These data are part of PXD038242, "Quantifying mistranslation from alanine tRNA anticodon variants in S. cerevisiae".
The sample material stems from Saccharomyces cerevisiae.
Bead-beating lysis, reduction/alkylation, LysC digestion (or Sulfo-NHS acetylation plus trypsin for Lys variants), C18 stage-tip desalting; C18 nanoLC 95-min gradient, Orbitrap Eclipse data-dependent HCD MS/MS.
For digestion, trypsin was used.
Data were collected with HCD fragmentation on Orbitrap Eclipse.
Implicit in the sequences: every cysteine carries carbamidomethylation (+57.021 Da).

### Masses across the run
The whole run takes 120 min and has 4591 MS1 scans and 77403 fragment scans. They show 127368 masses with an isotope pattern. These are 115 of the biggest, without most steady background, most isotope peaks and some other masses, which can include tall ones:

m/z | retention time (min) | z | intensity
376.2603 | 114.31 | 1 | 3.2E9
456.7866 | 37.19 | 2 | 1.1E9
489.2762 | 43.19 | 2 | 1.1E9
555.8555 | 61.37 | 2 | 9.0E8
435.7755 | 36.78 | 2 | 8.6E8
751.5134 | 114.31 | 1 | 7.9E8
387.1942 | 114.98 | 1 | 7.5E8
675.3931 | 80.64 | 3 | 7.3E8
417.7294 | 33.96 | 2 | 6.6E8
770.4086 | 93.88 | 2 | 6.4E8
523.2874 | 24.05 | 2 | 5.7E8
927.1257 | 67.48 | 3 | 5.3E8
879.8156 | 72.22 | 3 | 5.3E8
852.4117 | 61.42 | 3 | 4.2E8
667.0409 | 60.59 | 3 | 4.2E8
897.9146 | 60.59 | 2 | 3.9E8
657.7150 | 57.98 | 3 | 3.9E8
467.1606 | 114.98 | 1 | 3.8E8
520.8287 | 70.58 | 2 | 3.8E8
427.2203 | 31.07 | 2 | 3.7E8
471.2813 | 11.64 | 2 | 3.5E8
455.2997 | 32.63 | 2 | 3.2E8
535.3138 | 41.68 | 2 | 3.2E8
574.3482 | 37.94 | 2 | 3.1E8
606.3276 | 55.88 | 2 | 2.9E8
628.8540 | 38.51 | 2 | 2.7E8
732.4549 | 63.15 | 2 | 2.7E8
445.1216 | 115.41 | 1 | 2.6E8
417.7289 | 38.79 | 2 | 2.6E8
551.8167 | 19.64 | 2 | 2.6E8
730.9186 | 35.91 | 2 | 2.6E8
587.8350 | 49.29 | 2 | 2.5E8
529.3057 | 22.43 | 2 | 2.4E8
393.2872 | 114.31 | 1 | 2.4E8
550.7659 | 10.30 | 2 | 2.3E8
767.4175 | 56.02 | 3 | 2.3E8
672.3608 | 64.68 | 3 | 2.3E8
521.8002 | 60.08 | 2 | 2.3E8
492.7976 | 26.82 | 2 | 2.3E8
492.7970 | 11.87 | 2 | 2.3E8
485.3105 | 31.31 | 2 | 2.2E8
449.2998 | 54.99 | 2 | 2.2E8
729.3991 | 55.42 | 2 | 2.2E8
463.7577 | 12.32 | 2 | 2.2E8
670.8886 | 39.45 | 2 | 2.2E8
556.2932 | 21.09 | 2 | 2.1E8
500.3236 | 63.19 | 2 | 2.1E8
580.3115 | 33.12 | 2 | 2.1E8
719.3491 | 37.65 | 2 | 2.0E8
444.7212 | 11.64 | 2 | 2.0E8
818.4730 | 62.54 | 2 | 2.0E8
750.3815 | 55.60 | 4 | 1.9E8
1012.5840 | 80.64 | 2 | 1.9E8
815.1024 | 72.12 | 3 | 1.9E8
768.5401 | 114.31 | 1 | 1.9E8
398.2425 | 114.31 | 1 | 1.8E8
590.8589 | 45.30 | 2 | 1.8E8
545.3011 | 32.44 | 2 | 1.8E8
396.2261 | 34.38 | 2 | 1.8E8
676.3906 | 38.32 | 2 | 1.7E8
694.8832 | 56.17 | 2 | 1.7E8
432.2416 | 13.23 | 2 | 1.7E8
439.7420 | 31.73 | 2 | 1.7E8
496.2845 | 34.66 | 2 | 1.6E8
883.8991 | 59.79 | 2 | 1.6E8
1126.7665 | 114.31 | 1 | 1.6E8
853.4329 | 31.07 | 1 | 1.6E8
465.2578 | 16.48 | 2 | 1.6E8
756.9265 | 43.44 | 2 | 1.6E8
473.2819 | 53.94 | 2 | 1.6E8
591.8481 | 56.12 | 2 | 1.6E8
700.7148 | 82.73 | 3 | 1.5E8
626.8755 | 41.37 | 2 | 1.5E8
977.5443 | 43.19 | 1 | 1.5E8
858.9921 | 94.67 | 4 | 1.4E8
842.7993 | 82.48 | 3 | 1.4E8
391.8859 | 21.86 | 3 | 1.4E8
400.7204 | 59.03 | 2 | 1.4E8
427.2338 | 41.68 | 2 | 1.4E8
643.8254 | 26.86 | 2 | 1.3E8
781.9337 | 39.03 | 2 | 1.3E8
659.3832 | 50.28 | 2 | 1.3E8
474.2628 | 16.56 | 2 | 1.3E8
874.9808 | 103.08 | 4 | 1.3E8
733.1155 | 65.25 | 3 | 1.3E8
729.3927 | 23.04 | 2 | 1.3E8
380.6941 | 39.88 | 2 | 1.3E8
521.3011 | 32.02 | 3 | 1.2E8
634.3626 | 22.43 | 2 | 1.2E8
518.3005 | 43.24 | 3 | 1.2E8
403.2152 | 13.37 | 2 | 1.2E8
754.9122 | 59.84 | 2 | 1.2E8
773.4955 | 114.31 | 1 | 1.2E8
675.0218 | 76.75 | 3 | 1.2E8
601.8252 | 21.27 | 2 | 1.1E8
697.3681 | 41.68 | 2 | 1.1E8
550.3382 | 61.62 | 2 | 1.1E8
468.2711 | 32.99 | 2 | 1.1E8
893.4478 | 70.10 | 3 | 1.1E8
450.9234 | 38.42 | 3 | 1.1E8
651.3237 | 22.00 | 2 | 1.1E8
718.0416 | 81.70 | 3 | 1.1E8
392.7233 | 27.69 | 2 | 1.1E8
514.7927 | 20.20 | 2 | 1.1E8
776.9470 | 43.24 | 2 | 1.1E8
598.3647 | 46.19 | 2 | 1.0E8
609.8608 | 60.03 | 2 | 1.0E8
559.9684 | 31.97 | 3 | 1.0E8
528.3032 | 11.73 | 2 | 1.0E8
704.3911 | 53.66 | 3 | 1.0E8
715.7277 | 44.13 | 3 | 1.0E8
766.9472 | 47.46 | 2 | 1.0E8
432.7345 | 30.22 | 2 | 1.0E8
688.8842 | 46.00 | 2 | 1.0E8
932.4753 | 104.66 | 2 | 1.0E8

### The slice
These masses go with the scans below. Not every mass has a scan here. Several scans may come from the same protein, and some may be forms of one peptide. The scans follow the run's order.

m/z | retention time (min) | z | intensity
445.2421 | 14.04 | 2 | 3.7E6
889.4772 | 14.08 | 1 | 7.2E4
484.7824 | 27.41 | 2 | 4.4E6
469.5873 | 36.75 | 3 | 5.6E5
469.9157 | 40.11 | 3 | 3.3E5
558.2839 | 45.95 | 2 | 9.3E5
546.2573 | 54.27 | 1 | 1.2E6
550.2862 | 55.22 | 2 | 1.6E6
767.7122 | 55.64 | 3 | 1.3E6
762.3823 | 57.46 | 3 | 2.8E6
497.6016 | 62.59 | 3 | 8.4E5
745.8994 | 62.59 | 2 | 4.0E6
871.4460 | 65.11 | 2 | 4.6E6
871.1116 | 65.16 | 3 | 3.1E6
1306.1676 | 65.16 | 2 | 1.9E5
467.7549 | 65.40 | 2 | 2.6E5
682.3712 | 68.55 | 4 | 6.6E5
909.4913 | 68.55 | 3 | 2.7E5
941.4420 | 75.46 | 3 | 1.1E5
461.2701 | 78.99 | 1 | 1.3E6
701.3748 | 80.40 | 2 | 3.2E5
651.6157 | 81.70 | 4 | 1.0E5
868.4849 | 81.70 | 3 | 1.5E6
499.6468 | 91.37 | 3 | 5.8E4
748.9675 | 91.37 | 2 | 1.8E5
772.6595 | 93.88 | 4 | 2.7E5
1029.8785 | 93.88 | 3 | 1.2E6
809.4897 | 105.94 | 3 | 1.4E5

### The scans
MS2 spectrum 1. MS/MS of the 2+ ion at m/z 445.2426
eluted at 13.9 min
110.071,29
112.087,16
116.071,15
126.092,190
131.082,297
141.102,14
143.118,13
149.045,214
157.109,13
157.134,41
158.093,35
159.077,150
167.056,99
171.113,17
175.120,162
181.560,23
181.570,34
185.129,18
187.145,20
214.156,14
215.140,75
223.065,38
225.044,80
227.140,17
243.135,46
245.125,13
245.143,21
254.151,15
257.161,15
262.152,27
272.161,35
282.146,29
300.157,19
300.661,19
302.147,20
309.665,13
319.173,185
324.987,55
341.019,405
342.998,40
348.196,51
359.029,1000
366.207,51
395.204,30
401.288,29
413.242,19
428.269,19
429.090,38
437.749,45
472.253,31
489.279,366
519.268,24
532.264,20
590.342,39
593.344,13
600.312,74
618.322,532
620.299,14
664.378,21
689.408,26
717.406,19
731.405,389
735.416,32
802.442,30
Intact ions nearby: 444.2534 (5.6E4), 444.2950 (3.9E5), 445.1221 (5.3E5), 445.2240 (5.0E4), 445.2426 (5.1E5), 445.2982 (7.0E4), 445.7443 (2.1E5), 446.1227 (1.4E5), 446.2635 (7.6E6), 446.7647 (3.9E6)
Possible peptides:
* SALEK[Acetyl]GSR | 99%
Fragment matches: {"175.120": "y1 +R", "262.152": "y2 +S", "319.173": "y3 +G", "489.279": "y4 +K[Acetyl]", "245.143": "y4^2", "618.322": "y5 +E", "309.665": "y5^2", "731.405": "y6 +L", "366.207": "y6^2", "802.442": "y7 +A", "159.077": "b2 +SA", "272.161": "b3 +L", "157.109": "y1-H2O", "158.093": "y1-NH3", "245.125": "y2-NH3", "302.147": "y3-NH3", "472.253": "y4-NH3", "600.312": "y5-H2O", "300.661": "y5-H2O^2", "254.151": "b3-H2O", "131.082": "a2", "157.134": "int(AL-CO)", "185.129": "int(AL)", "215.140": "int(LE-CO)", "243.135": "int(LE)", "282.146": "int(EK[Acetyl]-H2O)", "300.157": "int(EK[Acetyl])", "413.242": "int(LEK[Acetyl])", "112.087": "imm(R-NH3)", "126.092": "imm(K(ac)-NH3)", "143.118": "imm(K(ac))"}

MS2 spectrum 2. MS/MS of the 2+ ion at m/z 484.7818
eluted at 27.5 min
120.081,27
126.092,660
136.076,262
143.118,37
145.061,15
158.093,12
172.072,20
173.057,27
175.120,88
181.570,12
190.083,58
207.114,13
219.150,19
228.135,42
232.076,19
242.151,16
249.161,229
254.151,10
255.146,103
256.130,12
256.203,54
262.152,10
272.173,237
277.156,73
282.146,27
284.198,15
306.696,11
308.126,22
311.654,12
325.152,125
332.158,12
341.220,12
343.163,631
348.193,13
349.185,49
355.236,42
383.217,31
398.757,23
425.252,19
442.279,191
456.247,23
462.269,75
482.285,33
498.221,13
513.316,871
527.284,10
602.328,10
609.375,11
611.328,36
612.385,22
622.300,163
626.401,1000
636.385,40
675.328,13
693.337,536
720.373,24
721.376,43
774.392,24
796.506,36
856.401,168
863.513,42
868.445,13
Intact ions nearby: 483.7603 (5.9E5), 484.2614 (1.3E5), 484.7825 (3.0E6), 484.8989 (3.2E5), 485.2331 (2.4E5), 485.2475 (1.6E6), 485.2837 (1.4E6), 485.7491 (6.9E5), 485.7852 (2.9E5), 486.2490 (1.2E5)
Possible peptides:
* DGK[Acetyl]LAK[Acetyl]PR | 90%
Fragment matches: {"175.120": "y1 +R", "272.173": "y2 +P", "442.279": "y3 +K[Acetyl]", "513.316": "y4 +A", "626.401": "y5 +L", "796.506": "y6 +K[Acetyl]", "398.757": "y6^2", "173.057": "b2 +DG", "343.163": "b3 +K[Acetyl]", "456.247": "b4 +L", "527.284": "b5 +A", "158.093": "y1-NH3", "255.146": "y2-NH3", "425.252": "y3-NH3", "609.375": "y5-NH3", "325.152": "b3-H2O", "145.061": "a2", "228.135": "int(GK[Acetyl])", "242.151": "int(AK[Acetyl])", "256.203": "int(K[Acetyl]L-CO)", "284.198": "int(K[Acetyl]L)", "341.220": "int(GK[Acetyl]L)", "355.236": "int(K[Acetyl]LA)", "126.092": "imm(K(ac)-NH3)", "143.118": "imm(K(ac))"}

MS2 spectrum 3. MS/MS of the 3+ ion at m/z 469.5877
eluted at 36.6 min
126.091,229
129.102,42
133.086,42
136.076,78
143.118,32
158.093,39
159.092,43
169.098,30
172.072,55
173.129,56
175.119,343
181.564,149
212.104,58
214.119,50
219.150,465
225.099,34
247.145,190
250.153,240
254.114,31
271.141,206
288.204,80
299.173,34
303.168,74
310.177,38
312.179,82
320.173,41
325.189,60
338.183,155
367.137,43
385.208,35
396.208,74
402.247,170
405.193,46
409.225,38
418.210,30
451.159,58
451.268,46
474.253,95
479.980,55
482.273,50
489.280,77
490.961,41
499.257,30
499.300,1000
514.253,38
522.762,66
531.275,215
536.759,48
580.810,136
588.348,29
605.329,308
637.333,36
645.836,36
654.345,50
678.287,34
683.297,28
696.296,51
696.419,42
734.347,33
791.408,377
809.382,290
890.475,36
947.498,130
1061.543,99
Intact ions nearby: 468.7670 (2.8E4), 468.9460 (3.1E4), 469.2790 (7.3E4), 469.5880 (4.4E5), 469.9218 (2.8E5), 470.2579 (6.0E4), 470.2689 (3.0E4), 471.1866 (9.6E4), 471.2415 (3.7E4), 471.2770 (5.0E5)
Possible peptides:
* VFVNGVWHGVHR | 99%
Fragment matches: {"175.119": "y1 +R", "312.179": "y2 +H", "605.329": "y5 +HGV", "303.168": "y5^2", "791.408": "y6 +W", "396.208": "y6^2", "890.475": "y7 +V", "947.498": "y8 +G", "474.253": "y8^2", "1061.543": "y9 +N", "531.275": "y9^2", "580.810": "y10^2 +V", "654.345": "y11^2 +F", "247.145": "b2 +VF", "158.093": "y1-NH3", "522.762": "y9-NH3^2", "645.836": "y11-NH3^2", "219.150": "a2", "172.072": "int(NG)", "214.119": "int(VN)", "271.141": "int(VNG)", "418.210": "int(FVNG)", "159.092": "imm(W)"}

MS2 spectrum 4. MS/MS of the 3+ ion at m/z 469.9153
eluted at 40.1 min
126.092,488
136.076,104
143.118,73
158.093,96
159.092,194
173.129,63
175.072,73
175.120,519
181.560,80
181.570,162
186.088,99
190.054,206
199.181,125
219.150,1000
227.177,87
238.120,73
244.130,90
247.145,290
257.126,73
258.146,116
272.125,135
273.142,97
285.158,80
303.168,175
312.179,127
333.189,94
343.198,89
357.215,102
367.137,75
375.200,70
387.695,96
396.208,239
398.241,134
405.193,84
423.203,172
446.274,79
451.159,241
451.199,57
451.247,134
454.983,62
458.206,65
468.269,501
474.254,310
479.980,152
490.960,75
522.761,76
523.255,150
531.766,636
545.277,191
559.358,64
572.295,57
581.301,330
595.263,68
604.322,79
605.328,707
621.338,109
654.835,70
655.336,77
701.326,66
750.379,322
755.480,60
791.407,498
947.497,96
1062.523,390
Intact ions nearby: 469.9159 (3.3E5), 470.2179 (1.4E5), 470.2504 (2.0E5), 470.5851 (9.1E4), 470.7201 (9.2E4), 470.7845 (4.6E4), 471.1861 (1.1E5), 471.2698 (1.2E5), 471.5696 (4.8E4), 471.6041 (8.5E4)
Compared with scan 3, this peptide measures about 0.98 Da heavier. Shared peaks include scan 3's y1, y2, y5, y5^2, y6, y6^2, y8 and y8^2. Shifted by that mass, divided by the ion's charge: scan 3's y9 to 1062.523, y9^2 to 531.766, y10^2 to 581.301, y11^2 to 654.835.
Possible peptides:
* VFVN[Deamidated]GVWHGVHR | 99%
Fragment matches: {"175.120": "y1 +R", "312.179": "y2 +H", "468.269": "y4 +GV", "605.328": "y5 +H", "303.168": "y5^2", "791.407": "y6 +W", "396.208": "y6^2", "947.497": "y8 +GV", "474.254": "y8^2", "1062.523": "y9 +N[Deamidated]", "531.766": "y9^2", "581.301": "y10^2 +V", "654.835": "y11^2 +F", "247.145": "b2 +VF", "158.093": "y1-NH3", "451.247": "y4-NH3", "387.695": "y6-NH3^2", "523.255": "y9-NH3^2", "219.150": "a2", "272.125": "int(VN[Deamidated]G)", "458.206": "int(N[Deamidated]GVW)", "159.092": "imm(W)", "655.336": "y11^2 13C"}

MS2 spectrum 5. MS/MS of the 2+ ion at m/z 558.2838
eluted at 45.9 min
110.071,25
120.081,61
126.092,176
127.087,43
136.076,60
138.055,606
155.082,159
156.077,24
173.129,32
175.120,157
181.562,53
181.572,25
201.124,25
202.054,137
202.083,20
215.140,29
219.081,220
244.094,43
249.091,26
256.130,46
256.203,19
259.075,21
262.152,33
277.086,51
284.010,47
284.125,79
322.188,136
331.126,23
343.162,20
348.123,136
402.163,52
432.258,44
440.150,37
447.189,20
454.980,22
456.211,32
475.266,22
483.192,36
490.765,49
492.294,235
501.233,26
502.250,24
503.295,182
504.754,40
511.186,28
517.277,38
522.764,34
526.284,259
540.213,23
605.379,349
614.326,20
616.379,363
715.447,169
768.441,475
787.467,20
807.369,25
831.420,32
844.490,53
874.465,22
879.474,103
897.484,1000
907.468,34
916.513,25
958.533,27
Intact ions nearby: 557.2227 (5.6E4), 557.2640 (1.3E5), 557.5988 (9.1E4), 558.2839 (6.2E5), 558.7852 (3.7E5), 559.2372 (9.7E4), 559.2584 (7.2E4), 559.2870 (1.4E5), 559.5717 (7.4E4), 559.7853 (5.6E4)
Possible peptides:
* AM[Oxidation]EYLK[Acetyl]FR | 99%
Fragment matches: {"175.120": "y1 +R", "322.188": "y2 +F", "492.294": "y3 +K[Acetyl]", "605.379": "y4 +L", "768.441": "y5 +Y", "897.484": "y6 +E", "522.764": "y7^2 +M[Oxidation]", "219.081": "b2 +AM[Oxidation]", "348.123": "b3 +E", "511.186": "b4 +Y", "475.266": "y3-NH3", "879.474": "y6-H2O", "490.765": "y7-CH4SO^2", "155.082": "b2-CH4SO", "284.125": "b3-CH4SO", "447.189": "b4-CH4SO", "483.192": "a4", "526.284": "prec-CH4SO^2", "249.091": "int(M[Oxidation]E-CO)", "259.075": "int(M[Oxidation]E-H2O)", "277.086": "int(M[Oxidation]E)", "440.150": "int(M[Oxidation]EY)", "120.081": "imm(F)", "126.092": "imm(K(ac)-NH3)", "136.076": "imm(Y)"}

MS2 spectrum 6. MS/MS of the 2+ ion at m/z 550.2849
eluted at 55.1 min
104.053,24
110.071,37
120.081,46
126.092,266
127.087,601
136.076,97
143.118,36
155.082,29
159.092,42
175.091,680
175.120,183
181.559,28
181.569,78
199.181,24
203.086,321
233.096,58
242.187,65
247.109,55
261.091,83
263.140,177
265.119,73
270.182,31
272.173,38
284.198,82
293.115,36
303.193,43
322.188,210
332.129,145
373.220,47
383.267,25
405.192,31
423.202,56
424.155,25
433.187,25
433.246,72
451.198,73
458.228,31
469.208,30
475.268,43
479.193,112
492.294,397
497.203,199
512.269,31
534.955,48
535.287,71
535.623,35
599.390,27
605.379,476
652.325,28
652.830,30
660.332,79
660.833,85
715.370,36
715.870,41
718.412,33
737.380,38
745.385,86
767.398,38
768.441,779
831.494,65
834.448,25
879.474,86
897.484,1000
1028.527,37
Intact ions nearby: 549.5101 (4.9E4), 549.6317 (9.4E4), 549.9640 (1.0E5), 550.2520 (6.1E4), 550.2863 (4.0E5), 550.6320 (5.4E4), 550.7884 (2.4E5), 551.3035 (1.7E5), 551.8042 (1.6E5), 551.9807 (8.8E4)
Against scan 5, this peptide measures about 16.00 Da lighter. Recurring here: scan 5's y1, y2, y3, y4, y5 and y6. Moved by the same mass: scan 5's b2 to 203.086, b3 to 332.129.
Possible peptides:
* AMEYLK[Acetyl]FR | 99%
Fragment matches: {"175.120": "y1 +R", "322.188": "y2 +F", "492.294": "y3 +K[Acetyl]", "605.379": "y4 +L", "303.193": "y4^2", "768.441": "y5 +Y", "897.484": "y6 +E", "1028.527": "y7 +M", "203.086": "b2 +AM", "332.129": "b3 +E", "475.268": "y3-NH3", "879.474": "y6-H2O", "175.091": "a2", "233.096": "int(ME-CO)", "261.091": "int(ME)", "265.119": "int(EY-CO)", "284.198": "int(LK[Acetyl])", "293.115": "int(EY)", "424.155": "int(MEY)", "104.053": "imm(M)", "120.081": "imm(F)", "126.092": "imm(K(ac)-NH3)", "136.076": "imm(Y)", "143.118": "imm(K(ac))"}

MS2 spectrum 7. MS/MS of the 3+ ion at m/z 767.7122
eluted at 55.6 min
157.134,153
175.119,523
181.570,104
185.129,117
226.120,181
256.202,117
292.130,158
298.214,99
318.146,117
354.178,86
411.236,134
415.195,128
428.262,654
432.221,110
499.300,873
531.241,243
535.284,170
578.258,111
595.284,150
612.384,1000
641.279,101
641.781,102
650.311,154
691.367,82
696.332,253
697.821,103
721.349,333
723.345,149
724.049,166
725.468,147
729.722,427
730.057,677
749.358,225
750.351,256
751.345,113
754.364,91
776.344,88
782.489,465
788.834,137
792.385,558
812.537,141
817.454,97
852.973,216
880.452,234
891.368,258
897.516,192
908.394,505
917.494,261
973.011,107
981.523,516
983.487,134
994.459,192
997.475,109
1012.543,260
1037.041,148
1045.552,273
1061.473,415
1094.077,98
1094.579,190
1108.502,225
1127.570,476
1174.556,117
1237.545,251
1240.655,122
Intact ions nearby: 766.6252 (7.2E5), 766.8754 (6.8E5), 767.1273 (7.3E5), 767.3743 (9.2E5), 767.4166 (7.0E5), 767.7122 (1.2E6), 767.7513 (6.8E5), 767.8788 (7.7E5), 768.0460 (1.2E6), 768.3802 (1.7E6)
Possible peptides:
* M[Oxidation]K[Acetyl]HGTYDK[Acetyl]LDDDGLIAPGVR | 85%
* anything else | 15%
Fragment matches: {"175.119": "y1 +R", "428.262": "y4 +PGV", "499.300": "y5 +A", "612.384": "y6 +I", "725.468": "y7 +L", "782.489": "y8 +G", "897.516": "y9 +D", "1012.543": "y10 +D", "1127.570": "y11 +D", "1240.655": "y12 +L", "318.146": "b2 +M[Oxidation]K[Acetyl]", "776.344": "b6", "891.368": "b7 +D", "1061.473": "b8 +K[Acetyl]", "531.241": "b8^2", "1174.556": "b9 +L", "788.834": "b13^2", "411.236": "y4-NH3", "983.487": "y18-H2O^2", "997.475": "b8-CH4SO", "157.134": "int(IA-CO)", "185.129": "int(IA)", "226.120": "int(APG)", "298.214": "int(LIA)"}

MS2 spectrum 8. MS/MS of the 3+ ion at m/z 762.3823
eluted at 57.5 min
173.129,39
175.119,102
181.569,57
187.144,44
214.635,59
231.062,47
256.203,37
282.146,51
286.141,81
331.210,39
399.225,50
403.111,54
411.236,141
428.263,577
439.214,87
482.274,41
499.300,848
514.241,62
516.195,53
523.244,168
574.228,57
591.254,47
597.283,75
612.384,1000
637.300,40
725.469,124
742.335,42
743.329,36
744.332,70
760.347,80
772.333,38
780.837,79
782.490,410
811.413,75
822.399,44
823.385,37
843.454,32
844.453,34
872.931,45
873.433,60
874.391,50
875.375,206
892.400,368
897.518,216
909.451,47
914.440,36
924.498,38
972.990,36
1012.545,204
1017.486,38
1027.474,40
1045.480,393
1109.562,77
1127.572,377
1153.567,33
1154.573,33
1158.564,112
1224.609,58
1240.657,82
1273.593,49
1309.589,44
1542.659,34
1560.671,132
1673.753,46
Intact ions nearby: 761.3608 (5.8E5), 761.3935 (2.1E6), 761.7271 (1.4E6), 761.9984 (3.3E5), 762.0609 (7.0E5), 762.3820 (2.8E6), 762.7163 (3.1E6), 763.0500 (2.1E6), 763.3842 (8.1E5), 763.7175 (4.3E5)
Against scan 7, this peptide measures about 15.99 Da lighter. Shared peaks include that scan's y5, y6, y7, y8, y9, y10, y11 and y12. Moved by the same mass, divided by the ion's charge: scan 7's b6 to 760.347, b7 to 875.375, b8 to 1045.480, b8^2 to 523.244, b9 to 1158.564.
Possible peptides:
* MK[Acetyl]HGTYDK[Acetyl]LDDDGLIAPGVR | 90%
Fragment matches: {"175.119": "y1 +R", "331.210": "y3 +GV", "428.263": "y4 +P", "214.635": "y4^2", "499.300": "y5 +A", "612.384": "y6 +I", "725.469": "y7 +L", "782.490": "y8 +G", "897.518": "y9 +D", "1012.545": "y10 +D", "1127.572": "y11 +D", "1240.657": "y12 +L", "439.214": "b3 +MK[Acetyl]H", "597.283": "b5 +GT", "760.347": "b6 +Y", "875.375": "b7 +D", "1045.480": "b8 +K[Acetyl]", "523.244": "b8^2", "1158.564": "b9 +L", "1273.593": "b10 +D", "637.300": "b10^2", "1560.671": "b13 +DDG", "780.837": "b13^2", "1673.753": "b14 +L", "411.236": "y4-NH3", "482.274": "y5-NH3", "1109.562": "y11-H2O", "742.335": "b6-H2O", "1027.474": "b8-H2O", "514.241": "b8-H2O^2", "1542.659": "b13-H2O", "1017.486": "a8", "231.062": "int(DD)", "286.141": "int(DK[Acetyl])", "399.225": "int(DK[Acetyl]L)", "403.111": "int(DDDG)"}

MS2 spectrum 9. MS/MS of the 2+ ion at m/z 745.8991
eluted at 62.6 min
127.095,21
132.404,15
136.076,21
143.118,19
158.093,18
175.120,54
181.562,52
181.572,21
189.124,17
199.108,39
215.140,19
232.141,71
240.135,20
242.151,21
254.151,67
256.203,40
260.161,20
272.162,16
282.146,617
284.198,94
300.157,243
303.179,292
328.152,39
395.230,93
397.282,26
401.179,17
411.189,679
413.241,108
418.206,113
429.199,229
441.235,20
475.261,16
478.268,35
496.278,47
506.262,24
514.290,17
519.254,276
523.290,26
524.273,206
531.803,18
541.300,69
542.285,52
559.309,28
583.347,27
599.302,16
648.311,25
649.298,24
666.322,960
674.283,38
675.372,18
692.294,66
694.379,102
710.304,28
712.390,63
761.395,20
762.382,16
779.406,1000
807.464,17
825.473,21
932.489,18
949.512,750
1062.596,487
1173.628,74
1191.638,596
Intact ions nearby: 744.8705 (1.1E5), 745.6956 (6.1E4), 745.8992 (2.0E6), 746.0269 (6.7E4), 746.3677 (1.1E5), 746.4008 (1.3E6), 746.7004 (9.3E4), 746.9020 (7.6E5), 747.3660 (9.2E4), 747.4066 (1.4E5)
Possible peptides:
* EK[Acetyl]ELK[Acetyl]IFTDAGR | 90%
Fragment matches: {"175.120": "y1 +R", "232.141": "y2 +G", "303.179": "y3 +A", "418.206": "y4 +D", "519.254": "y5 +T", "666.322": "y6 +F", "779.406": "y7 +I", "949.512": "y8 +K[Acetyl]", "475.261": "y8^2", "1062.596": "y9 +L", "531.803": "y9^2", "1191.638": "y10 +E", "300.157": "b2 +EK[Acetyl]", "429.199": "b3 +E", "542.285": "b4 +L", "712.390": "b5 +K[Acetyl]", "825.473": "b6 +I", "413.241": "b6^2", "158.093": "y1-NH3", "401.179": "y4-NH3", "648.311": "y6-H2O", "649.298": "y6-NH3", "761.395": "y7-H2O", "762.382": "y7-NH3", "932.489": "y8-NH3", "523.290": "y9-NH3^2", "1173.628": "y10-H2O", "282.146": "b2-H2O", "411.189": "b3-H2O", "524.273": "b4-H2O", "694.379": "b5-H2O", "807.464": "b6-H2O", "272.162": "a2", "514.290": "a4", "256.203": "int(LK[Acetyl]-CO)", "284.198": "int(LK[Acetyl])", "397.282": "int(LK[Acetyl]I)", "583.347": "int(K[Acetyl]ELK[Acetyl])", "143.118": "imm(K(ac))"}

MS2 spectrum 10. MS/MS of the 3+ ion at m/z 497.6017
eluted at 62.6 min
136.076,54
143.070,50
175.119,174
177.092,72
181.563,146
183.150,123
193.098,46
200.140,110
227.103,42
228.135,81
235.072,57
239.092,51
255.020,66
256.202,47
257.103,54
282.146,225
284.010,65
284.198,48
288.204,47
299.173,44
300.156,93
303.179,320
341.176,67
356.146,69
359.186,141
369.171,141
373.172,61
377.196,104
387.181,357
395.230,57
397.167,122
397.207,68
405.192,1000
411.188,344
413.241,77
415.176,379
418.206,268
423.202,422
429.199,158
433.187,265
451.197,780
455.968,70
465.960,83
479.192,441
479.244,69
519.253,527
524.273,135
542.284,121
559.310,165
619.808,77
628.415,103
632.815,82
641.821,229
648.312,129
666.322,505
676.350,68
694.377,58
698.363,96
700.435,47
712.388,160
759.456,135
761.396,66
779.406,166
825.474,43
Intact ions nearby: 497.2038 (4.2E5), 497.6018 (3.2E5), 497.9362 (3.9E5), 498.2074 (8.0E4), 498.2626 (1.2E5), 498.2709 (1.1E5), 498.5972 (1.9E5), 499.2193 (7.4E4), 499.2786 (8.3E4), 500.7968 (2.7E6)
The same neutral mass as scan 9, in a different charge state and at about the same time. The peaks in common include scan 9's b6, b6^2, y1, y3, y4, y5, y6 and y7.
Possible peptides:
* EK[Acetyl]ELK[Acetyl]IFTDAGR | 80%
* anything else | 20%
Fragment matches: {"175.119": "y1 +R", "303.179": "y3 +AG", "418.206": "y4 +D", "519.253": "y5 +T", "666.322": "y6 +F", "779.406": "y7 +I", "300.156": "b2 +EK[Acetyl]", "429.199": "b3 +E", "542.284": "b4 +L", "712.388": "b5 +K[Acetyl]", "825.474": "b6 +I", "413.241": "b6^2", "648.312": "y6-H2O", "761.396": "y7-H2O", "282.146": "b2-H2O", "411.188": "b3-H2O", "524.273": "b4-H2O", "694.377": "b5-H2O"}

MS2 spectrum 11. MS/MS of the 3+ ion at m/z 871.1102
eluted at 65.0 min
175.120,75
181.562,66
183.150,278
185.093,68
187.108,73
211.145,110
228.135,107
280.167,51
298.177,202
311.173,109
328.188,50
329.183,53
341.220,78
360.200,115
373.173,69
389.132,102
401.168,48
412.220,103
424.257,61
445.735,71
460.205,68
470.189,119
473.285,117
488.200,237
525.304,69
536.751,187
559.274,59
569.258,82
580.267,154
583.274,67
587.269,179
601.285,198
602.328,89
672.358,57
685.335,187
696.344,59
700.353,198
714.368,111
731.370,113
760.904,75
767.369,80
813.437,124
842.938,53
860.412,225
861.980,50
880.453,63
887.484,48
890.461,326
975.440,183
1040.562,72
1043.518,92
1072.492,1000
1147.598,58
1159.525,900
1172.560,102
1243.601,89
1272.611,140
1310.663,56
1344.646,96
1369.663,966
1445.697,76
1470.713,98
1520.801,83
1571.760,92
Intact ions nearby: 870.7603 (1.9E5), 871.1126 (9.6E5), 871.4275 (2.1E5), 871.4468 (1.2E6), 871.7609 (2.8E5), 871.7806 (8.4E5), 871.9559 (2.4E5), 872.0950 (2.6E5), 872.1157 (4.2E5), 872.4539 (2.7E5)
Possible peptides:
* VSGEDVIIGK[Acetyl]TTPISPDEEELGQR | 99%
Fragment matches: {"175.120": "y1 +R", "360.200": "y3 +GQ", "473.285": "y4 +L", "602.328": "y5 +E", "731.370": "y6 +E", "860.412": "y7 +E", "975.440": "y8 +D", "1072.492": "y9 +P", "536.751": "y9^2", "1159.525": "y10 +S", "580.267": "y10^2", "1272.611": "y11 +I", "1369.663": "y12 +P", "685.335": "y12^2", "1470.713": "y13 +T", "1571.760": "y14 +T", "187.108": "b2 +VS", "373.173": "b4 +GE", "488.200": "b5 +D", "587.269": "b6 +V", "700.353": "b7 +I", "813.437": "b8 +I", "1040.562": "b10 +GK[Acetyl]", "470.189": "b5-H2O", "569.258": "b6-H2O", "460.205": "a5", "559.274": "a6", "672.358": "a7", "183.150": "int(PI-CO)", "185.093": "int(SP)", "211.145": "int(PI)", "228.135": "int(GK[Acetyl])", "280.167": "int(PIS-H2O)", "298.177": "int(PIS)", "311.173": "int(GK[Acetyl]T-H2O)", "328.188": "int(DVI)", "329.183": "int(GK[Acetyl]T)", "341.220": "int(IGK[Acetyl])", "389.132": "int(SGED)", "401.168": "int(GEDV)"}

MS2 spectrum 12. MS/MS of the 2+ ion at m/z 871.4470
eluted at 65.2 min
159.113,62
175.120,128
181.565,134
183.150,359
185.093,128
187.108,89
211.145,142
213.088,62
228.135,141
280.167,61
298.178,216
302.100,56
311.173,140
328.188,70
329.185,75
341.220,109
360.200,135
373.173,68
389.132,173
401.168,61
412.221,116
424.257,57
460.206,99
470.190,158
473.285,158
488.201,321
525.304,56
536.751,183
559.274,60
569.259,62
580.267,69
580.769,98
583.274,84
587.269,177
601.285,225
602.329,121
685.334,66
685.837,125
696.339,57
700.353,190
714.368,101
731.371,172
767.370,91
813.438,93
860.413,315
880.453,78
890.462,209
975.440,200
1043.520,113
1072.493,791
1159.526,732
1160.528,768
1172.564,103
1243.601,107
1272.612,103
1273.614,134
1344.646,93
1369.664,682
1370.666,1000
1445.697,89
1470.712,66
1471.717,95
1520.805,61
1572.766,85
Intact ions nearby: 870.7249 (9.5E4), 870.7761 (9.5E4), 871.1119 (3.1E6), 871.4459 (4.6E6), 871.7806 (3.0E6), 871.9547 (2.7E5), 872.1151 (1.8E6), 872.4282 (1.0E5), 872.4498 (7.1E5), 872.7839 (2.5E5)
Relative to scan 11, the neutral mass is about 869.43 Da lighter. The peaks in common include scan 11's y9, y9^2, y10, y10^2, y11, y12, y12^2 and y13.
Possible peptides:
* K[Acetyl]TTPISPDEEELGQR | 90%
Fragment matches: {"175.120": "y1 +R", "360.200": "y3 +GQ", "473.285": "y4 +L", "602.329": "y5 +E", "731.371": "y6 +E", "860.413": "y7 +E", "975.440": "y8 +D", "1072.493": "y9 +P", "536.751": "y9^2", "1159.526": "y10 +S", "580.267": "y10^2", "1272.612": "y11 +I", "1369.664": "y12 +P", "685.334": "y12^2", "1470.712": "y13 +T", "280.167": "int(PIS-H2O)", "298.178": "int(PIS)", "580.769": "y10^2 13C", "1160.528": "y10 13C", "1273.614": "y11 13C", "1370.666": "y12 13C", "1471.717": "y13 13C"}

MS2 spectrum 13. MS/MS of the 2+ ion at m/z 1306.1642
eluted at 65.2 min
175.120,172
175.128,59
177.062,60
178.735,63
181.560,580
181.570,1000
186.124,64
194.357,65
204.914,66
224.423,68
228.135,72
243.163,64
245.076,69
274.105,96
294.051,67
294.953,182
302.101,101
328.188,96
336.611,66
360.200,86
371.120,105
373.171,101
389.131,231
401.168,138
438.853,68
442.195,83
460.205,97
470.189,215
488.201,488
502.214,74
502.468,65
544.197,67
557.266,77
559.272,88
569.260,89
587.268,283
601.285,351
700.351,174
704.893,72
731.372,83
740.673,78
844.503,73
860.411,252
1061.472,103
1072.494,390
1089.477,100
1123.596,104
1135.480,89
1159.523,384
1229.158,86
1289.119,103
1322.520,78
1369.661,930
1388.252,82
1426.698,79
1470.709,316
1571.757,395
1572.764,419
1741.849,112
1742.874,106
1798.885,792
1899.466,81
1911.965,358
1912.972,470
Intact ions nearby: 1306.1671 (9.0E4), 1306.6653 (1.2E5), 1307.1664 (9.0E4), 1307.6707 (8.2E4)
Same neutral mass as scan 11, in a different charge state and at about the same time. Recurring here: scan 11's y3, y6, y7, y9, y10, y12, y13 and y14.
Possible peptides:
* VSGEDVIIGK[Acetyl]TTPISPDEEELGQR | 99%
Fragment matches: {"175.120": "y1 +R", "360.200": "y3 +GQ", "731.372": "y6 +EEL", "860.411": "y7 +E", "1072.494": "y9 +PD", "1159.523": "y10 +S", "1369.661": "y12 +PI", "1470.709": "y13 +T", "1571.757": "y14 +T", "1741.849": "y15 +K[Acetyl]", "1798.885": "y16 +G", "1911.965": "y17 +I", "373.171": "b4", "488.201": "b5 +D", "587.268": "b6 +V", "700.351": "b7 +I", "470.189": "b5-H2O", "569.260": "b6-H2O", "1123.596": "b11-H2O", "460.205": "a5", "559.272": "a6", "228.135": "int(GK[Acetyl])", "245.076": "int(ED)", "274.105": "int(SGE)", "302.101": "int(GED)", "328.188": "int(DVI)", "389.131": "int(SGED)", "401.168": "int(GEDV)", "1572.764": "y14 13C", "1912.972": "y17 13C"}

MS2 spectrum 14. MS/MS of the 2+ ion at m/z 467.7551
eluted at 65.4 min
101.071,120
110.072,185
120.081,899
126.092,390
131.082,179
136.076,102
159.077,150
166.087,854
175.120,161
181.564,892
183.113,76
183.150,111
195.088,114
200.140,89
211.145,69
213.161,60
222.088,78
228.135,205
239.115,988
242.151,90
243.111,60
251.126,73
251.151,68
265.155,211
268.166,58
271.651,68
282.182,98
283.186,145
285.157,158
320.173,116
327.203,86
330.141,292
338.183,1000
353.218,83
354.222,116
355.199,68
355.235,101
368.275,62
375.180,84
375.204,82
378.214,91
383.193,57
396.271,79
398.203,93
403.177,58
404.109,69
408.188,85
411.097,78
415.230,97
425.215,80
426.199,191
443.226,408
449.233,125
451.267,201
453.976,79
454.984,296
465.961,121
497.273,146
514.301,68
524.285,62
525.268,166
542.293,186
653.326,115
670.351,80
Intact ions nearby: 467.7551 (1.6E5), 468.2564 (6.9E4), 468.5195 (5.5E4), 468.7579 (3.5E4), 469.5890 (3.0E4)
Possible peptides:
* SAGNIVQVF | 99%
Fragment matches: {"166.087": "y1 +F", "265.155": "y2 +V", "159.077": "b2 +SA", "330.141": "b4 +GN", "443.226": "b5 +I", "542.293": "b6 +V", "670.351": "b7 +Q", "375.204": "y3-H2O", "425.215": "b5-H2O", "426.199": "b5-NH3", "524.285": "b6-H2O", "525.268": "b6-NH3", "653.326": "b7-NH3", "131.082": "a2", "415.230": "a5", "514.301": "a6", "243.111": "int(AGN)", "285.157": "int(GNI)", "327.203": "int(NIV)", "101.071": "imm(Q)", "120.081": "imm(F)"}

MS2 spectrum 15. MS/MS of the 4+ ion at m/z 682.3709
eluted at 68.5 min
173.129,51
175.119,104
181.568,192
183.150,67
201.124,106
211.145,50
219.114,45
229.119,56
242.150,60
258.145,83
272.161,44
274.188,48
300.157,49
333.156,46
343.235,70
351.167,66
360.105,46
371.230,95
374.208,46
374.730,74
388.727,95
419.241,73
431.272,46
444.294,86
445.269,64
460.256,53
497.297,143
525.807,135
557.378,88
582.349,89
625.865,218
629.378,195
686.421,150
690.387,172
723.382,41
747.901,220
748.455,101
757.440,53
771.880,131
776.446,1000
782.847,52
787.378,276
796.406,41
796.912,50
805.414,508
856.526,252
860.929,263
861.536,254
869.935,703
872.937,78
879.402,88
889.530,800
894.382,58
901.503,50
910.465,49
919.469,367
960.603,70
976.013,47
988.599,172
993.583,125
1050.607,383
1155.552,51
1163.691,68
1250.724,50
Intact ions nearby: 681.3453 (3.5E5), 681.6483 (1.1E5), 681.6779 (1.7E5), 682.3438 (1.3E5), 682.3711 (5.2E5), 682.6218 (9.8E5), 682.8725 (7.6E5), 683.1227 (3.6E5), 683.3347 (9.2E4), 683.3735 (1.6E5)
Possible peptides:
* VYRPLFIVEDDESLGHK[Acetyl]ELK[Acetyl]VR | 90%
Fragment matches: {"175.119": "y1 +R", "274.188": "y2 +V", "444.294": "y3 +K[Acetyl]", "557.378": "y4 +L", "686.421": "y5 +E", "856.526": "y6 +K[Acetyl]", "993.583": "y7 +H", "497.297": "y7^2", "1050.607": "y8 +G", "525.807": "y8^2", "1163.691": "y9 +L", "582.349": "y9^2", "1250.724": "y10 +S", "625.865": "y10^2", "690.387": "y11^2 +E", "747.901": "y12^2 +D", "805.414": "y13^2 +D", "869.935": "y14^2 +E", "919.469": "y15^2 +V", "976.013": "y16^2 +I", "419.241": "b3 +VYR", "629.378": "b5 +PL", "776.446": "b6 +F", "388.727": "b6^2", "889.530": "b7 +I", "445.269": "b7^2", "988.599": "b8 +V", "796.406": "y13-H2O^2", "860.929": "y14-H2O^2", "910.465": "y15-H2O^2", "748.455": "a6", "861.536": "a7", "960.603": "a8", "173.129": "int(SL-CO)", "183.150": "int(PL-CO)", "201.124": "int(SL)", "211.145": "int(PL)", "229.119": "int(VE)", "258.145": "int(SLG)", "272.161": "int(K[Acetyl]E-CO)", "300.157": "int(K[Acetyl]E)", "360.105": "int(EDD)", "796.912": "y13-H2O^2 13C"}

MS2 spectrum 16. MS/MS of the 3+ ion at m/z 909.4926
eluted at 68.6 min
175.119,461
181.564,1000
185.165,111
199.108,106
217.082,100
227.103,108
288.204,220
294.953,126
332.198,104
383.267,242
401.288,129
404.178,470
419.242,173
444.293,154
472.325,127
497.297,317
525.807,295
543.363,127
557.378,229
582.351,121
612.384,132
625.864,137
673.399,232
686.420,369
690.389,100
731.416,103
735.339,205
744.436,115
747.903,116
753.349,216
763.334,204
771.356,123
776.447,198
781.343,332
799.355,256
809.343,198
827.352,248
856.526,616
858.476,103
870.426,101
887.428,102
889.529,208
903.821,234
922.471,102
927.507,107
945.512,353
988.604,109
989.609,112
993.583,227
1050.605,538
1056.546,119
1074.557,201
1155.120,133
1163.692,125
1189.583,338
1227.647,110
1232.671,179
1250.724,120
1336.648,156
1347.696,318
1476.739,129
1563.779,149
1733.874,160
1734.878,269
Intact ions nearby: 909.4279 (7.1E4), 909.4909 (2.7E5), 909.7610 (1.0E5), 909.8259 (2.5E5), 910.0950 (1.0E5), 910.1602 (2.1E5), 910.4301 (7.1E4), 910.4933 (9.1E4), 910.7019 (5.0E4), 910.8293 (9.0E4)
The same neutral mass as scan 15, at another charge and at about the same time. The peaks in common include that scan's y8, y8^2, y9, y9^2, y10, y10^2, y11^2 and y12^2.
Possible peptides:
* VYRPLFIVEDDESLGHK[Acetyl]ELK[Acetyl]VR | 90%
Fragment matches: {"175.119": "y1 +R", "444.293": "y3 +K[Acetyl]V", "557.378": "y4 +L", "686.420": "y5 +E", "856.526": "y6 +K[Acetyl]", "993.583": "y7 +H", "497.297": "y7^2", "1050.605": "y8 +G", "525.807": "y8^2", "1163.692": "y9 +L", "582.351": "y9^2", "1250.724": "y10 +S", "625.864": "y10^2", "690.389": "y11^2 +E", "747.903": "y12^2 +D", "419.242": "b3 +VYR", "776.447": "b6 +PLF", "889.529": "b7 +I", "988.604": "b8 +V", "1232.671": "b10 +ED", "1347.696": "b11 +D", "1476.739": "b12 +E", "1563.779": "b13 +S", "1733.874": "b15 +LG", "903.821": "prec-NH3^3", "217.082": "int(ES)", "383.267": "int(LK[Acetyl]V)", "989.609": "b8 13C", "1734.878": "b15 13C"}

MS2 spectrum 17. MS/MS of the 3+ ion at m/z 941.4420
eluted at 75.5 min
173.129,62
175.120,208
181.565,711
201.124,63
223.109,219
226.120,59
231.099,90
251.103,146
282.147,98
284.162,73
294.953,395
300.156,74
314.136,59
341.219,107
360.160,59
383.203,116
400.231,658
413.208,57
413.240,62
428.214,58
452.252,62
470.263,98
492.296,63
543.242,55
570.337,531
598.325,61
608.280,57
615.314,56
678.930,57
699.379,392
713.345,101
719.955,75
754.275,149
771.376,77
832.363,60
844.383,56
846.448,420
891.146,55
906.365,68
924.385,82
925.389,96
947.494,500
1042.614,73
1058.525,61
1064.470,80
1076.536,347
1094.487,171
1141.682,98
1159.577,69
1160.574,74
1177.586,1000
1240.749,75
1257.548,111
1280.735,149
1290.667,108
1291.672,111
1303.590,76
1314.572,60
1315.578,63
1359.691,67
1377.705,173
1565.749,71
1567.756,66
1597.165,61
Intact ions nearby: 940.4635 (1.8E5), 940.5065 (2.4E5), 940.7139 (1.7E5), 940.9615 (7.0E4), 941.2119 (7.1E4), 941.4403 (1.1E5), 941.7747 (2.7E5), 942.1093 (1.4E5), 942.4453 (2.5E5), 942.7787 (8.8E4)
Possible peptides:
* SYMDQEK[Acetyl]K[Acetyl]YGMSITETFEK[Acetyl]PQR | 90%
Fragment matches: {"175.120": "y1 +R", "400.231": "y3 +PQ", "570.337": "y4 +K[Acetyl]", "699.379": "y5 +E", "846.448": "y6 +F", "947.494": "y7 +T", "1076.536": "y8 +E", "1177.586": "y9 +T", "1290.667": "y10 +I", "1377.705": "y11 +S", "251.103": "b2 +SY", "754.275": "b6", "924.385": "b7 +K[Acetyl]", "1094.487": "b8 +K[Acetyl]", "1257.548": "b9 +Y", "1314.572": "b10 +G", "383.203": "y3-NH3", "1058.525": "y8-H2O", "1159.577": "y9-H2O", "1359.691": "y11-H2O", "906.365": "b7-H2O", "223.109": "a2", "173.129": "int(SI-CO)", "201.124": "int(SI)", "226.120": "int(PQ)", "231.099": "int(TE)", "282.147": "int(EK[Acetyl]-H2O)", "300.156": "int(EK[Acetyl])", "341.219": "int(K[Acetyl]K[Acetyl])", "428.214": "int(QEK[Acetyl])", "452.252": "int(EK[Acetyl]K[Acetyl]-H2O)", "470.263": "int(EK[Acetyl]K[Acetyl])", "543.242": "int(DQEK[Acetyl])", "598.325": "int(QEK[Acetyl]K[Acetyl])", "925.389": "b7 13C", "1160.574": "y9-H2O 13C", "1291.672": "y10 13C", "1315.578": "b10 13C"}

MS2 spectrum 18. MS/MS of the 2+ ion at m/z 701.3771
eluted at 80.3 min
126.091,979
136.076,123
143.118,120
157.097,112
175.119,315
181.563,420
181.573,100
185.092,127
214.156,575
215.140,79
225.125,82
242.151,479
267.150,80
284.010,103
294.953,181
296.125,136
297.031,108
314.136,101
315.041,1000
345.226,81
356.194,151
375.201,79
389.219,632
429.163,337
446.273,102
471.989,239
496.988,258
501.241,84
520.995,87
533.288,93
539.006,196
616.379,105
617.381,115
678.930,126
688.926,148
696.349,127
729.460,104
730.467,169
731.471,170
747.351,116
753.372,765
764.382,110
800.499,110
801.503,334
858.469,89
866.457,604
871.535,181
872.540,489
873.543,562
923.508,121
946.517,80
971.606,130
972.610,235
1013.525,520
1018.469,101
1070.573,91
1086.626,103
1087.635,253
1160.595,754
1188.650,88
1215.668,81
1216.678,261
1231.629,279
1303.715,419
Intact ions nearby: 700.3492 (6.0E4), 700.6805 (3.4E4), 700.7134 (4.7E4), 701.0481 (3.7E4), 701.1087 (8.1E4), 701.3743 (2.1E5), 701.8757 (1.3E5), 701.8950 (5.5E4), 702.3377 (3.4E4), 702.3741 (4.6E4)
Possible peptides:
* K[Acetyl]AFFLGYMINR | 99%
Fragment matches: {"175.119": "y1 +R", "533.288": "y4 +MIN", "696.349": "y5 +Y", "753.372": "y6 +G", "866.457": "y7 +L", "1013.525": "y8 +F", "1160.595": "y9 +F", "1231.629": "y10 +A", "242.151": "b2 +K[Acetyl]A", "389.219": "b3 +F", "225.125": "b2-NH3", "143.118": "a1", "214.156": "a2", "126.091": "imm(K(ac)-NH3)", "136.076": "imm(Y)"}

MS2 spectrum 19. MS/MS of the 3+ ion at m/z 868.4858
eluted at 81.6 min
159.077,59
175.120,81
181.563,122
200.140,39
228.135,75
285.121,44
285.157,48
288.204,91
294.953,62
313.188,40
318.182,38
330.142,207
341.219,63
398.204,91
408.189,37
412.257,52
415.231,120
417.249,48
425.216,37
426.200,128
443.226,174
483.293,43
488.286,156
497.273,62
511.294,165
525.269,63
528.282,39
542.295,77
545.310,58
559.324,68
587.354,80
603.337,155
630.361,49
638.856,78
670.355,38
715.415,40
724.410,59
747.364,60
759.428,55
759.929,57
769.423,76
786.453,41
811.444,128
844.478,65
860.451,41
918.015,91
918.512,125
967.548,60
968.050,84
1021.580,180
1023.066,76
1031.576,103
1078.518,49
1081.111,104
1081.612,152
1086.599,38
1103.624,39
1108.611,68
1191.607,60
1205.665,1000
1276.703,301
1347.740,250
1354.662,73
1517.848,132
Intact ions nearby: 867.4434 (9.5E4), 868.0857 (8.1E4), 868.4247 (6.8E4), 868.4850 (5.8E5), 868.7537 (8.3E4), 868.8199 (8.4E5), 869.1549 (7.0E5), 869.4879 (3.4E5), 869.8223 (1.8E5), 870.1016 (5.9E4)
Compared with scan 14, this peptide measures about 1668.94 Da heavier. Recurring here: that scan's b2, b4, b5, b6 and b7.
Possible peptides:
* SAGNIVQVFK[Acetyl]K[Acetyl]AAPSPISHVAEIR | 90%
Fragment matches: {"175.120": "y1 +R", "288.204": "y2 +I", "417.249": "y3 +E", "488.286": "y4 +A", "587.354": "y5 +V", "724.410": "y6 +H", "811.444": "y7 +S", "1021.580": "y9 +PI", "511.294": "y9^2", "1108.611": "y10 +S", "1205.665": "y11 +P", "603.337": "y11^2", "1276.703": "y12 +A", "638.856": "y12^2", "1347.740": "y13 +A", "1517.848": "y14 +K[Acetyl]", "759.428": "y14^2", "844.478": "y15^2 +K[Acetyl]", "918.015": "y16^2 +F", "967.548": "y17^2 +V", "1031.576": "y18^2 +Q", "1081.111": "y19^2 +V", "159.077": "b2 +SA", "330.142": "b4 +GN", "443.226": "b5 +I", "542.295": "b6 +V", "670.355": "b7 +Q", "769.423": "b8 +V", "1086.599": "b10 +FK[Acetyl]", "1023.066": "y18-NH3^2", "425.216": "b5-H2O", "426.200": "b5-NH3", "525.269": "b6-NH3", "415.231": "a5", "200.140": "int(NI-CO)", "228.135": "int(NI)", "285.157": "int(GNI)", "313.188": "int(K[Acetyl]AA)", "318.182": "int(FK[Acetyl])", "341.219": "int(K[Acetyl]K[Acetyl])", "412.257": "int(K[Acetyl]K[Acetyl]A)", "483.293": "int(K[Acetyl]K[Acetyl]AA)", "545.310": "int(QVFK[Acetyl])", "559.324": "int(FK[Acetyl]K[Acetyl]A)", "759.929": "y14^2 13C", "918.512": "y16^2 13C", "968.050": "y17^2 13C", "1081.612": "y19^2 13C"}

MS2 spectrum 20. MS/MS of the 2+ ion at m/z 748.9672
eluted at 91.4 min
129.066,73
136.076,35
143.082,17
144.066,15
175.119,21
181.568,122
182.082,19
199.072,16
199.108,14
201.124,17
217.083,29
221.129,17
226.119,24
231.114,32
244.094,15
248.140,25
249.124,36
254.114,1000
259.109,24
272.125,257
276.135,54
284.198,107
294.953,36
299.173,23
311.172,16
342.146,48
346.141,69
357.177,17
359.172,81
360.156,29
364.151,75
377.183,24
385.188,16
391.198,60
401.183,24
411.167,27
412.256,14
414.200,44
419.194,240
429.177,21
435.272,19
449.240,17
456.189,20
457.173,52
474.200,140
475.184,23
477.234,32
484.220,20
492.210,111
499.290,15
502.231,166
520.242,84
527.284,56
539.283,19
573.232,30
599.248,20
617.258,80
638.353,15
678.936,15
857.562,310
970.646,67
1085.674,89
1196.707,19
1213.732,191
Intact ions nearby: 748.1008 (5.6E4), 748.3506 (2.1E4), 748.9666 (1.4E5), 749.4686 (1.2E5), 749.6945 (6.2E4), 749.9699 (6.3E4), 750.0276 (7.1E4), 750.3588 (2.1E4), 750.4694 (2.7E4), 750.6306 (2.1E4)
Possible peptides:
* IK[Acetyl]QDIPIVIIFR | 99%
Fragment matches: {"175.119": "y1 +R", "435.272": "y3 +IF", "857.562": "y7", "970.646": "y8 +I", "1085.674": "y9 +D", "1213.732": "y10 +Q", "284.198": "b2 +IK[Acetyl]", "412.256": "b3 +Q", "527.284": "b4 +D", "1196.707": "y10-NH3", "499.290": "a4", "357.177": "int(QDI)", "414.200": "int(K[Acetyl]QD)"}

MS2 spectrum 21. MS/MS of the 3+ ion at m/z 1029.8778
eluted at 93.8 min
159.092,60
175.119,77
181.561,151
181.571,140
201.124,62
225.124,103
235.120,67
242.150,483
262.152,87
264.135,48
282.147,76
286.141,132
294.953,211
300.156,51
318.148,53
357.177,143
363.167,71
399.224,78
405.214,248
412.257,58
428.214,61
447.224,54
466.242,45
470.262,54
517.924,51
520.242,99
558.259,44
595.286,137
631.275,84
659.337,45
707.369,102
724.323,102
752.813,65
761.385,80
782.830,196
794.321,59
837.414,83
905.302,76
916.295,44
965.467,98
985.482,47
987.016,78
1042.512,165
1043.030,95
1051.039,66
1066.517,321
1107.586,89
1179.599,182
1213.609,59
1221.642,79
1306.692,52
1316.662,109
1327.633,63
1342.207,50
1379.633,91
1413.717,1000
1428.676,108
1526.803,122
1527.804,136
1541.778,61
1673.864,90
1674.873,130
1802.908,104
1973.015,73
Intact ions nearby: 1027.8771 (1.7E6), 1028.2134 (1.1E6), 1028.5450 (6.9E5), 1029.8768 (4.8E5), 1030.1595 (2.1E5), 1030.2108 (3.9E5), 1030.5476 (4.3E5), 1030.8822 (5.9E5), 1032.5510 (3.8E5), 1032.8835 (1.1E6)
Possible peptides:
* IQYAK[Acetyl]DILQK[Acetyl]EFLPHITQLEGFESR | 90%
Fragment matches: {"175.119": "y1 +R", "262.152": "y2 +S", "595.286": "y5 +GFE", "724.323": "y6 +E", "837.414": "y7 +L", "965.467": "y8 +Q", "1066.517": "y9 +T", "1179.599": "y10 +I", "1316.662": "y11 +H", "1413.717": "y12 +P", "707.369": "y12^2", "1526.803": "y13 +L", "1673.864": "y14 +F", "1802.908": "y15 +E", "1973.015": "y16 +K[Acetyl]", "987.016": "y16^2", "1051.039": "y17^2 +Q", "1107.586": "y18^2 +L", "1221.642": "y20^2 +DI", "1306.692": "y21^2 +K[Acetyl]", "1342.207": "y22^2 +A", "242.150": "b2 +IQ", "405.214": "b3 +Y", "761.385": "b6 +AK[Acetyl]D", "225.124": "b2-NH3", "235.120": "int(PH)", "282.147": "int(K[Acetyl]E-H2O)", "286.141": "int(K[Acetyl]D)", "300.156": "int(K[Acetyl]E)", "357.177": "int(AK[Acetyl]D)", "363.167": "int(QYA)", "399.224": "int(K[Acetyl]DI)", "412.257": "int(LQK[Acetyl])", "428.214": "int(QK[Acetyl]E)", "447.224": "int(K[Acetyl]EF)", "470.262": "int(AK[Acetyl]DI)", "520.242": "int(YAK[Acetyl]D)", "1527.804": "y13 13C", "1674.873": "y14 13C"}

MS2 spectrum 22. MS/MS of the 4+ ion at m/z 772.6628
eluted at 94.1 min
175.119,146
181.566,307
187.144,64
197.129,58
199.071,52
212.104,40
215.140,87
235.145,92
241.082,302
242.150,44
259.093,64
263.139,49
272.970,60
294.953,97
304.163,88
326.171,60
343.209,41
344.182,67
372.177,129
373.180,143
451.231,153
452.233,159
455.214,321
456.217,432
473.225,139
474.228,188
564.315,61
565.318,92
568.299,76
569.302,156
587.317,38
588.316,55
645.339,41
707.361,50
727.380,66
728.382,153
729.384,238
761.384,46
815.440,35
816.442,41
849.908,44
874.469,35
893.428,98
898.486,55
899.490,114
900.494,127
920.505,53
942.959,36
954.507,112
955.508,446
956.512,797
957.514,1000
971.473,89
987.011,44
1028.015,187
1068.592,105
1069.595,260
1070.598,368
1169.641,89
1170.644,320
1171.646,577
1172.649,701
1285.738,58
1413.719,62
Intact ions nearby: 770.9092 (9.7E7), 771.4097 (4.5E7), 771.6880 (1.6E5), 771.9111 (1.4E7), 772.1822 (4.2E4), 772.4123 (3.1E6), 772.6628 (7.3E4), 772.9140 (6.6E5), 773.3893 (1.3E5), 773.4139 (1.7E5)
Possible peptides:
* IQYAK[Acetyl]DILQK[Acetyl]EFLPHITQLEGFESR | 40%
* anything else | 60%
Fragment matches: {"175.119": "y1 +R", "1413.719": "y12", "707.361": "y12^2", "987.011": "y16^2", "242.150": "b2 +IQ", "761.384": "b6", "874.469": "b7 +I", "373.180": "y3-H2O", "474.228": "y8-H2O^2"}

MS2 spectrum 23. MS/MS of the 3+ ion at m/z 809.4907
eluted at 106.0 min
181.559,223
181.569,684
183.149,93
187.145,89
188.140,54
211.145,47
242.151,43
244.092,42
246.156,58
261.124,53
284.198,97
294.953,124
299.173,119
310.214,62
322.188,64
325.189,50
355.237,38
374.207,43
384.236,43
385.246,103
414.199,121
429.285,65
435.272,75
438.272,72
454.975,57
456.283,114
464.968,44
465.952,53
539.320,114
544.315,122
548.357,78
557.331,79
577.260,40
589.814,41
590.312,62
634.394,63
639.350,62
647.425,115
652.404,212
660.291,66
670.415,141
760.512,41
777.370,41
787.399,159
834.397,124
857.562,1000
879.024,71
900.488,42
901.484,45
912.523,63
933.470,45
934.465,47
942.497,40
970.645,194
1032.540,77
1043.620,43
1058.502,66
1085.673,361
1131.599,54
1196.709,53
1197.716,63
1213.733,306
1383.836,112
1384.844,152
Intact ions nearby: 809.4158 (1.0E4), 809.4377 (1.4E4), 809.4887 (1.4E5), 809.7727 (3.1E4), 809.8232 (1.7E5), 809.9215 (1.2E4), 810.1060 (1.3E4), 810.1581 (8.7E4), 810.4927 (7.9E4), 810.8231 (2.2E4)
Compared with scan 20, this peptide measures about 929.53 Da heavier. Shared peaks include scan 20's y3, y7, y8 and y9. Shifted by that mass: that scan's b2 to 1213.733 (b10 here).
Possible peptides:
* TIK[Acetyl]ATLPYIK[Acetyl]QDIPIVIIFR | 80%
* anything else | 20%
Fragment matches: {"322.188": "y2 +FR", "435.272": "y3 +I", "548.357": "y4 +I", "647.425": "y5 +V", "760.512": "y6 +I", "857.562": "y7 +P", "429.285": "y7^2", "970.645": "y8 +I", "1085.673": "y9 +D", "1383.836": "y11 +K[Acetyl]Q", "879.024": "y14^2 +PYI", "385.246": "b3 +TIK[Acetyl]", "456.283": "b4 +A", "557.331": "b5 +T", "670.415": "b6 +L", "384.236": "b7^2 +P", "1043.620": "b9 +YI", "1213.733": "b10 +K[Acetyl]", "438.272": "b4-H2O", "539.320": "b5-H2O", "652.404": "b6-H2O", "912.523": "b8-H2O", "187.145": "a2", "183.149": "int(LP-CO)", "211.145": "int(LP)", "242.151": "int(K[Acetyl]A)", "244.092": "int(QD)", "261.124": "int(PY)", "284.198": "int(IK[Acetyl])", "299.173": "int(K[Acetyl]Q)", "310.214": "int(PIV)", "355.237": "int(IK[Acetyl]A)", "374.207": "int(LPY)", "414.199": "int(K[Acetyl]QD)", "544.315": "int(PYIK[Acetyl])", "787.399": "int(PYIK[Acetyl]QD)", "1384.844": "y11 13C"}

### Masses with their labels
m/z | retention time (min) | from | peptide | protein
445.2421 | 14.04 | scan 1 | SALEK[Acetyl]GSR | RPB2
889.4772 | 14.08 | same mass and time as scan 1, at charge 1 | SALEK[Acetyl]GSR | RPB2
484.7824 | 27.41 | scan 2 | DGK[Acetyl]LAK[Acetyl]PR | RPB2
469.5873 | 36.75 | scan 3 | VFVNGVWHGVHR | RPB2
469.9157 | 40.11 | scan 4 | VFVN[Deamidated]GVWHGVHR | RPB2
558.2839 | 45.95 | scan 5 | AM[Oxidation]EYLK[Acetyl]FR | RPB2
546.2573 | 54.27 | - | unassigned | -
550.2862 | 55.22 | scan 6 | AMEYLK[Acetyl]FR | RPB2
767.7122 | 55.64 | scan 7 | M[Oxidation]K[Acetyl]HGTYDK[Acetyl]LDDDGLIAPGVR | RPB2
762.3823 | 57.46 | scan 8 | MK[Acetyl]HGTYDK[Acetyl]LDDDGLIAPGVR | RPB2
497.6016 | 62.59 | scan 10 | EK[Acetyl]ELK[Acetyl]IFTDAGR (uncertain) | RPB2, if the peptide is right
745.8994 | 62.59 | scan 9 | EK[Acetyl]ELK[Acetyl]IFTDAGR | RPB2
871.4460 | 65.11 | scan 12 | K[Acetyl]TTPISPDEEELGQR | RPB2
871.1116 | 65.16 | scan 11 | VSGEDVIIGK[Acetyl]TTPISPDEEELGQR | RPB2
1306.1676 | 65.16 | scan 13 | VSGEDVIIGK[Acetyl]TTPISPDEEELGQR | RPB2
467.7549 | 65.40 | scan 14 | SAGNIVQVF | RPB2
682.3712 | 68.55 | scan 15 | VYRPLFIVEDDESLGHK[Acetyl]ELK[Acetyl]VR | RPB2
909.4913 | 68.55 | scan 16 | VYRPLFIVEDDESLGHK[Acetyl]ELK[Acetyl]VR | RPB2
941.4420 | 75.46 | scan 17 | SYMDQEK[Acetyl]K[Acetyl]YGMSITETFEK[Acetyl]PQR | RPB2
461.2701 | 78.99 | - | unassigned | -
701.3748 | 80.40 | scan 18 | K[Acetyl]AFFLGYMINR | RPB2
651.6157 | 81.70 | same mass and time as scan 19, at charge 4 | SAGNIVQVFK[Acetyl]K[Acetyl]AAPSPISHVAEIR | RPB2
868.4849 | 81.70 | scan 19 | SAGNIVQVFK[Acetyl]K[Acetyl]AAPSPISHVAEIR | RPB2
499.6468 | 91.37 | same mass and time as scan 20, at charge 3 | IK[Acetyl]QDIPIVIIFR | RPB2
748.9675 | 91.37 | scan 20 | IK[Acetyl]QDIPIVIIFR | RPB2
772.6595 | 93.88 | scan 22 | IQYAK[Acetyl]DILQK[Acetyl]EFLPHITQLEGFESR (only a guess) | RPB2, if the peptide is right
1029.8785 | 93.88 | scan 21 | IQYAK[Acetyl]DILQK[Acetyl]EFLPHITQLEGFESR | RPB2
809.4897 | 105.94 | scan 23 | TIK[Acetyl]ATLPYIK[Acetyl]QDIPIVIIFR (uncertain) | RPB2, if the peptide is right

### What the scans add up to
- Scans 1, 2, 3, 4, 5, 6, 7, 8, 9, 11, 12, 13, 14, 15, 16, 17, 18, 19, 20 and 21: 15 peptides of DNA-directed RNA polymerase II subunit RPB2 (RPB2, P08518). These scans cover residues 218-249, 276-287, 349-384, 505-512, 580-591, 621-654, 808-815, 858-879 and 885-928 of its 1224 residues. Scans 10, 22 and 23 may belong here too.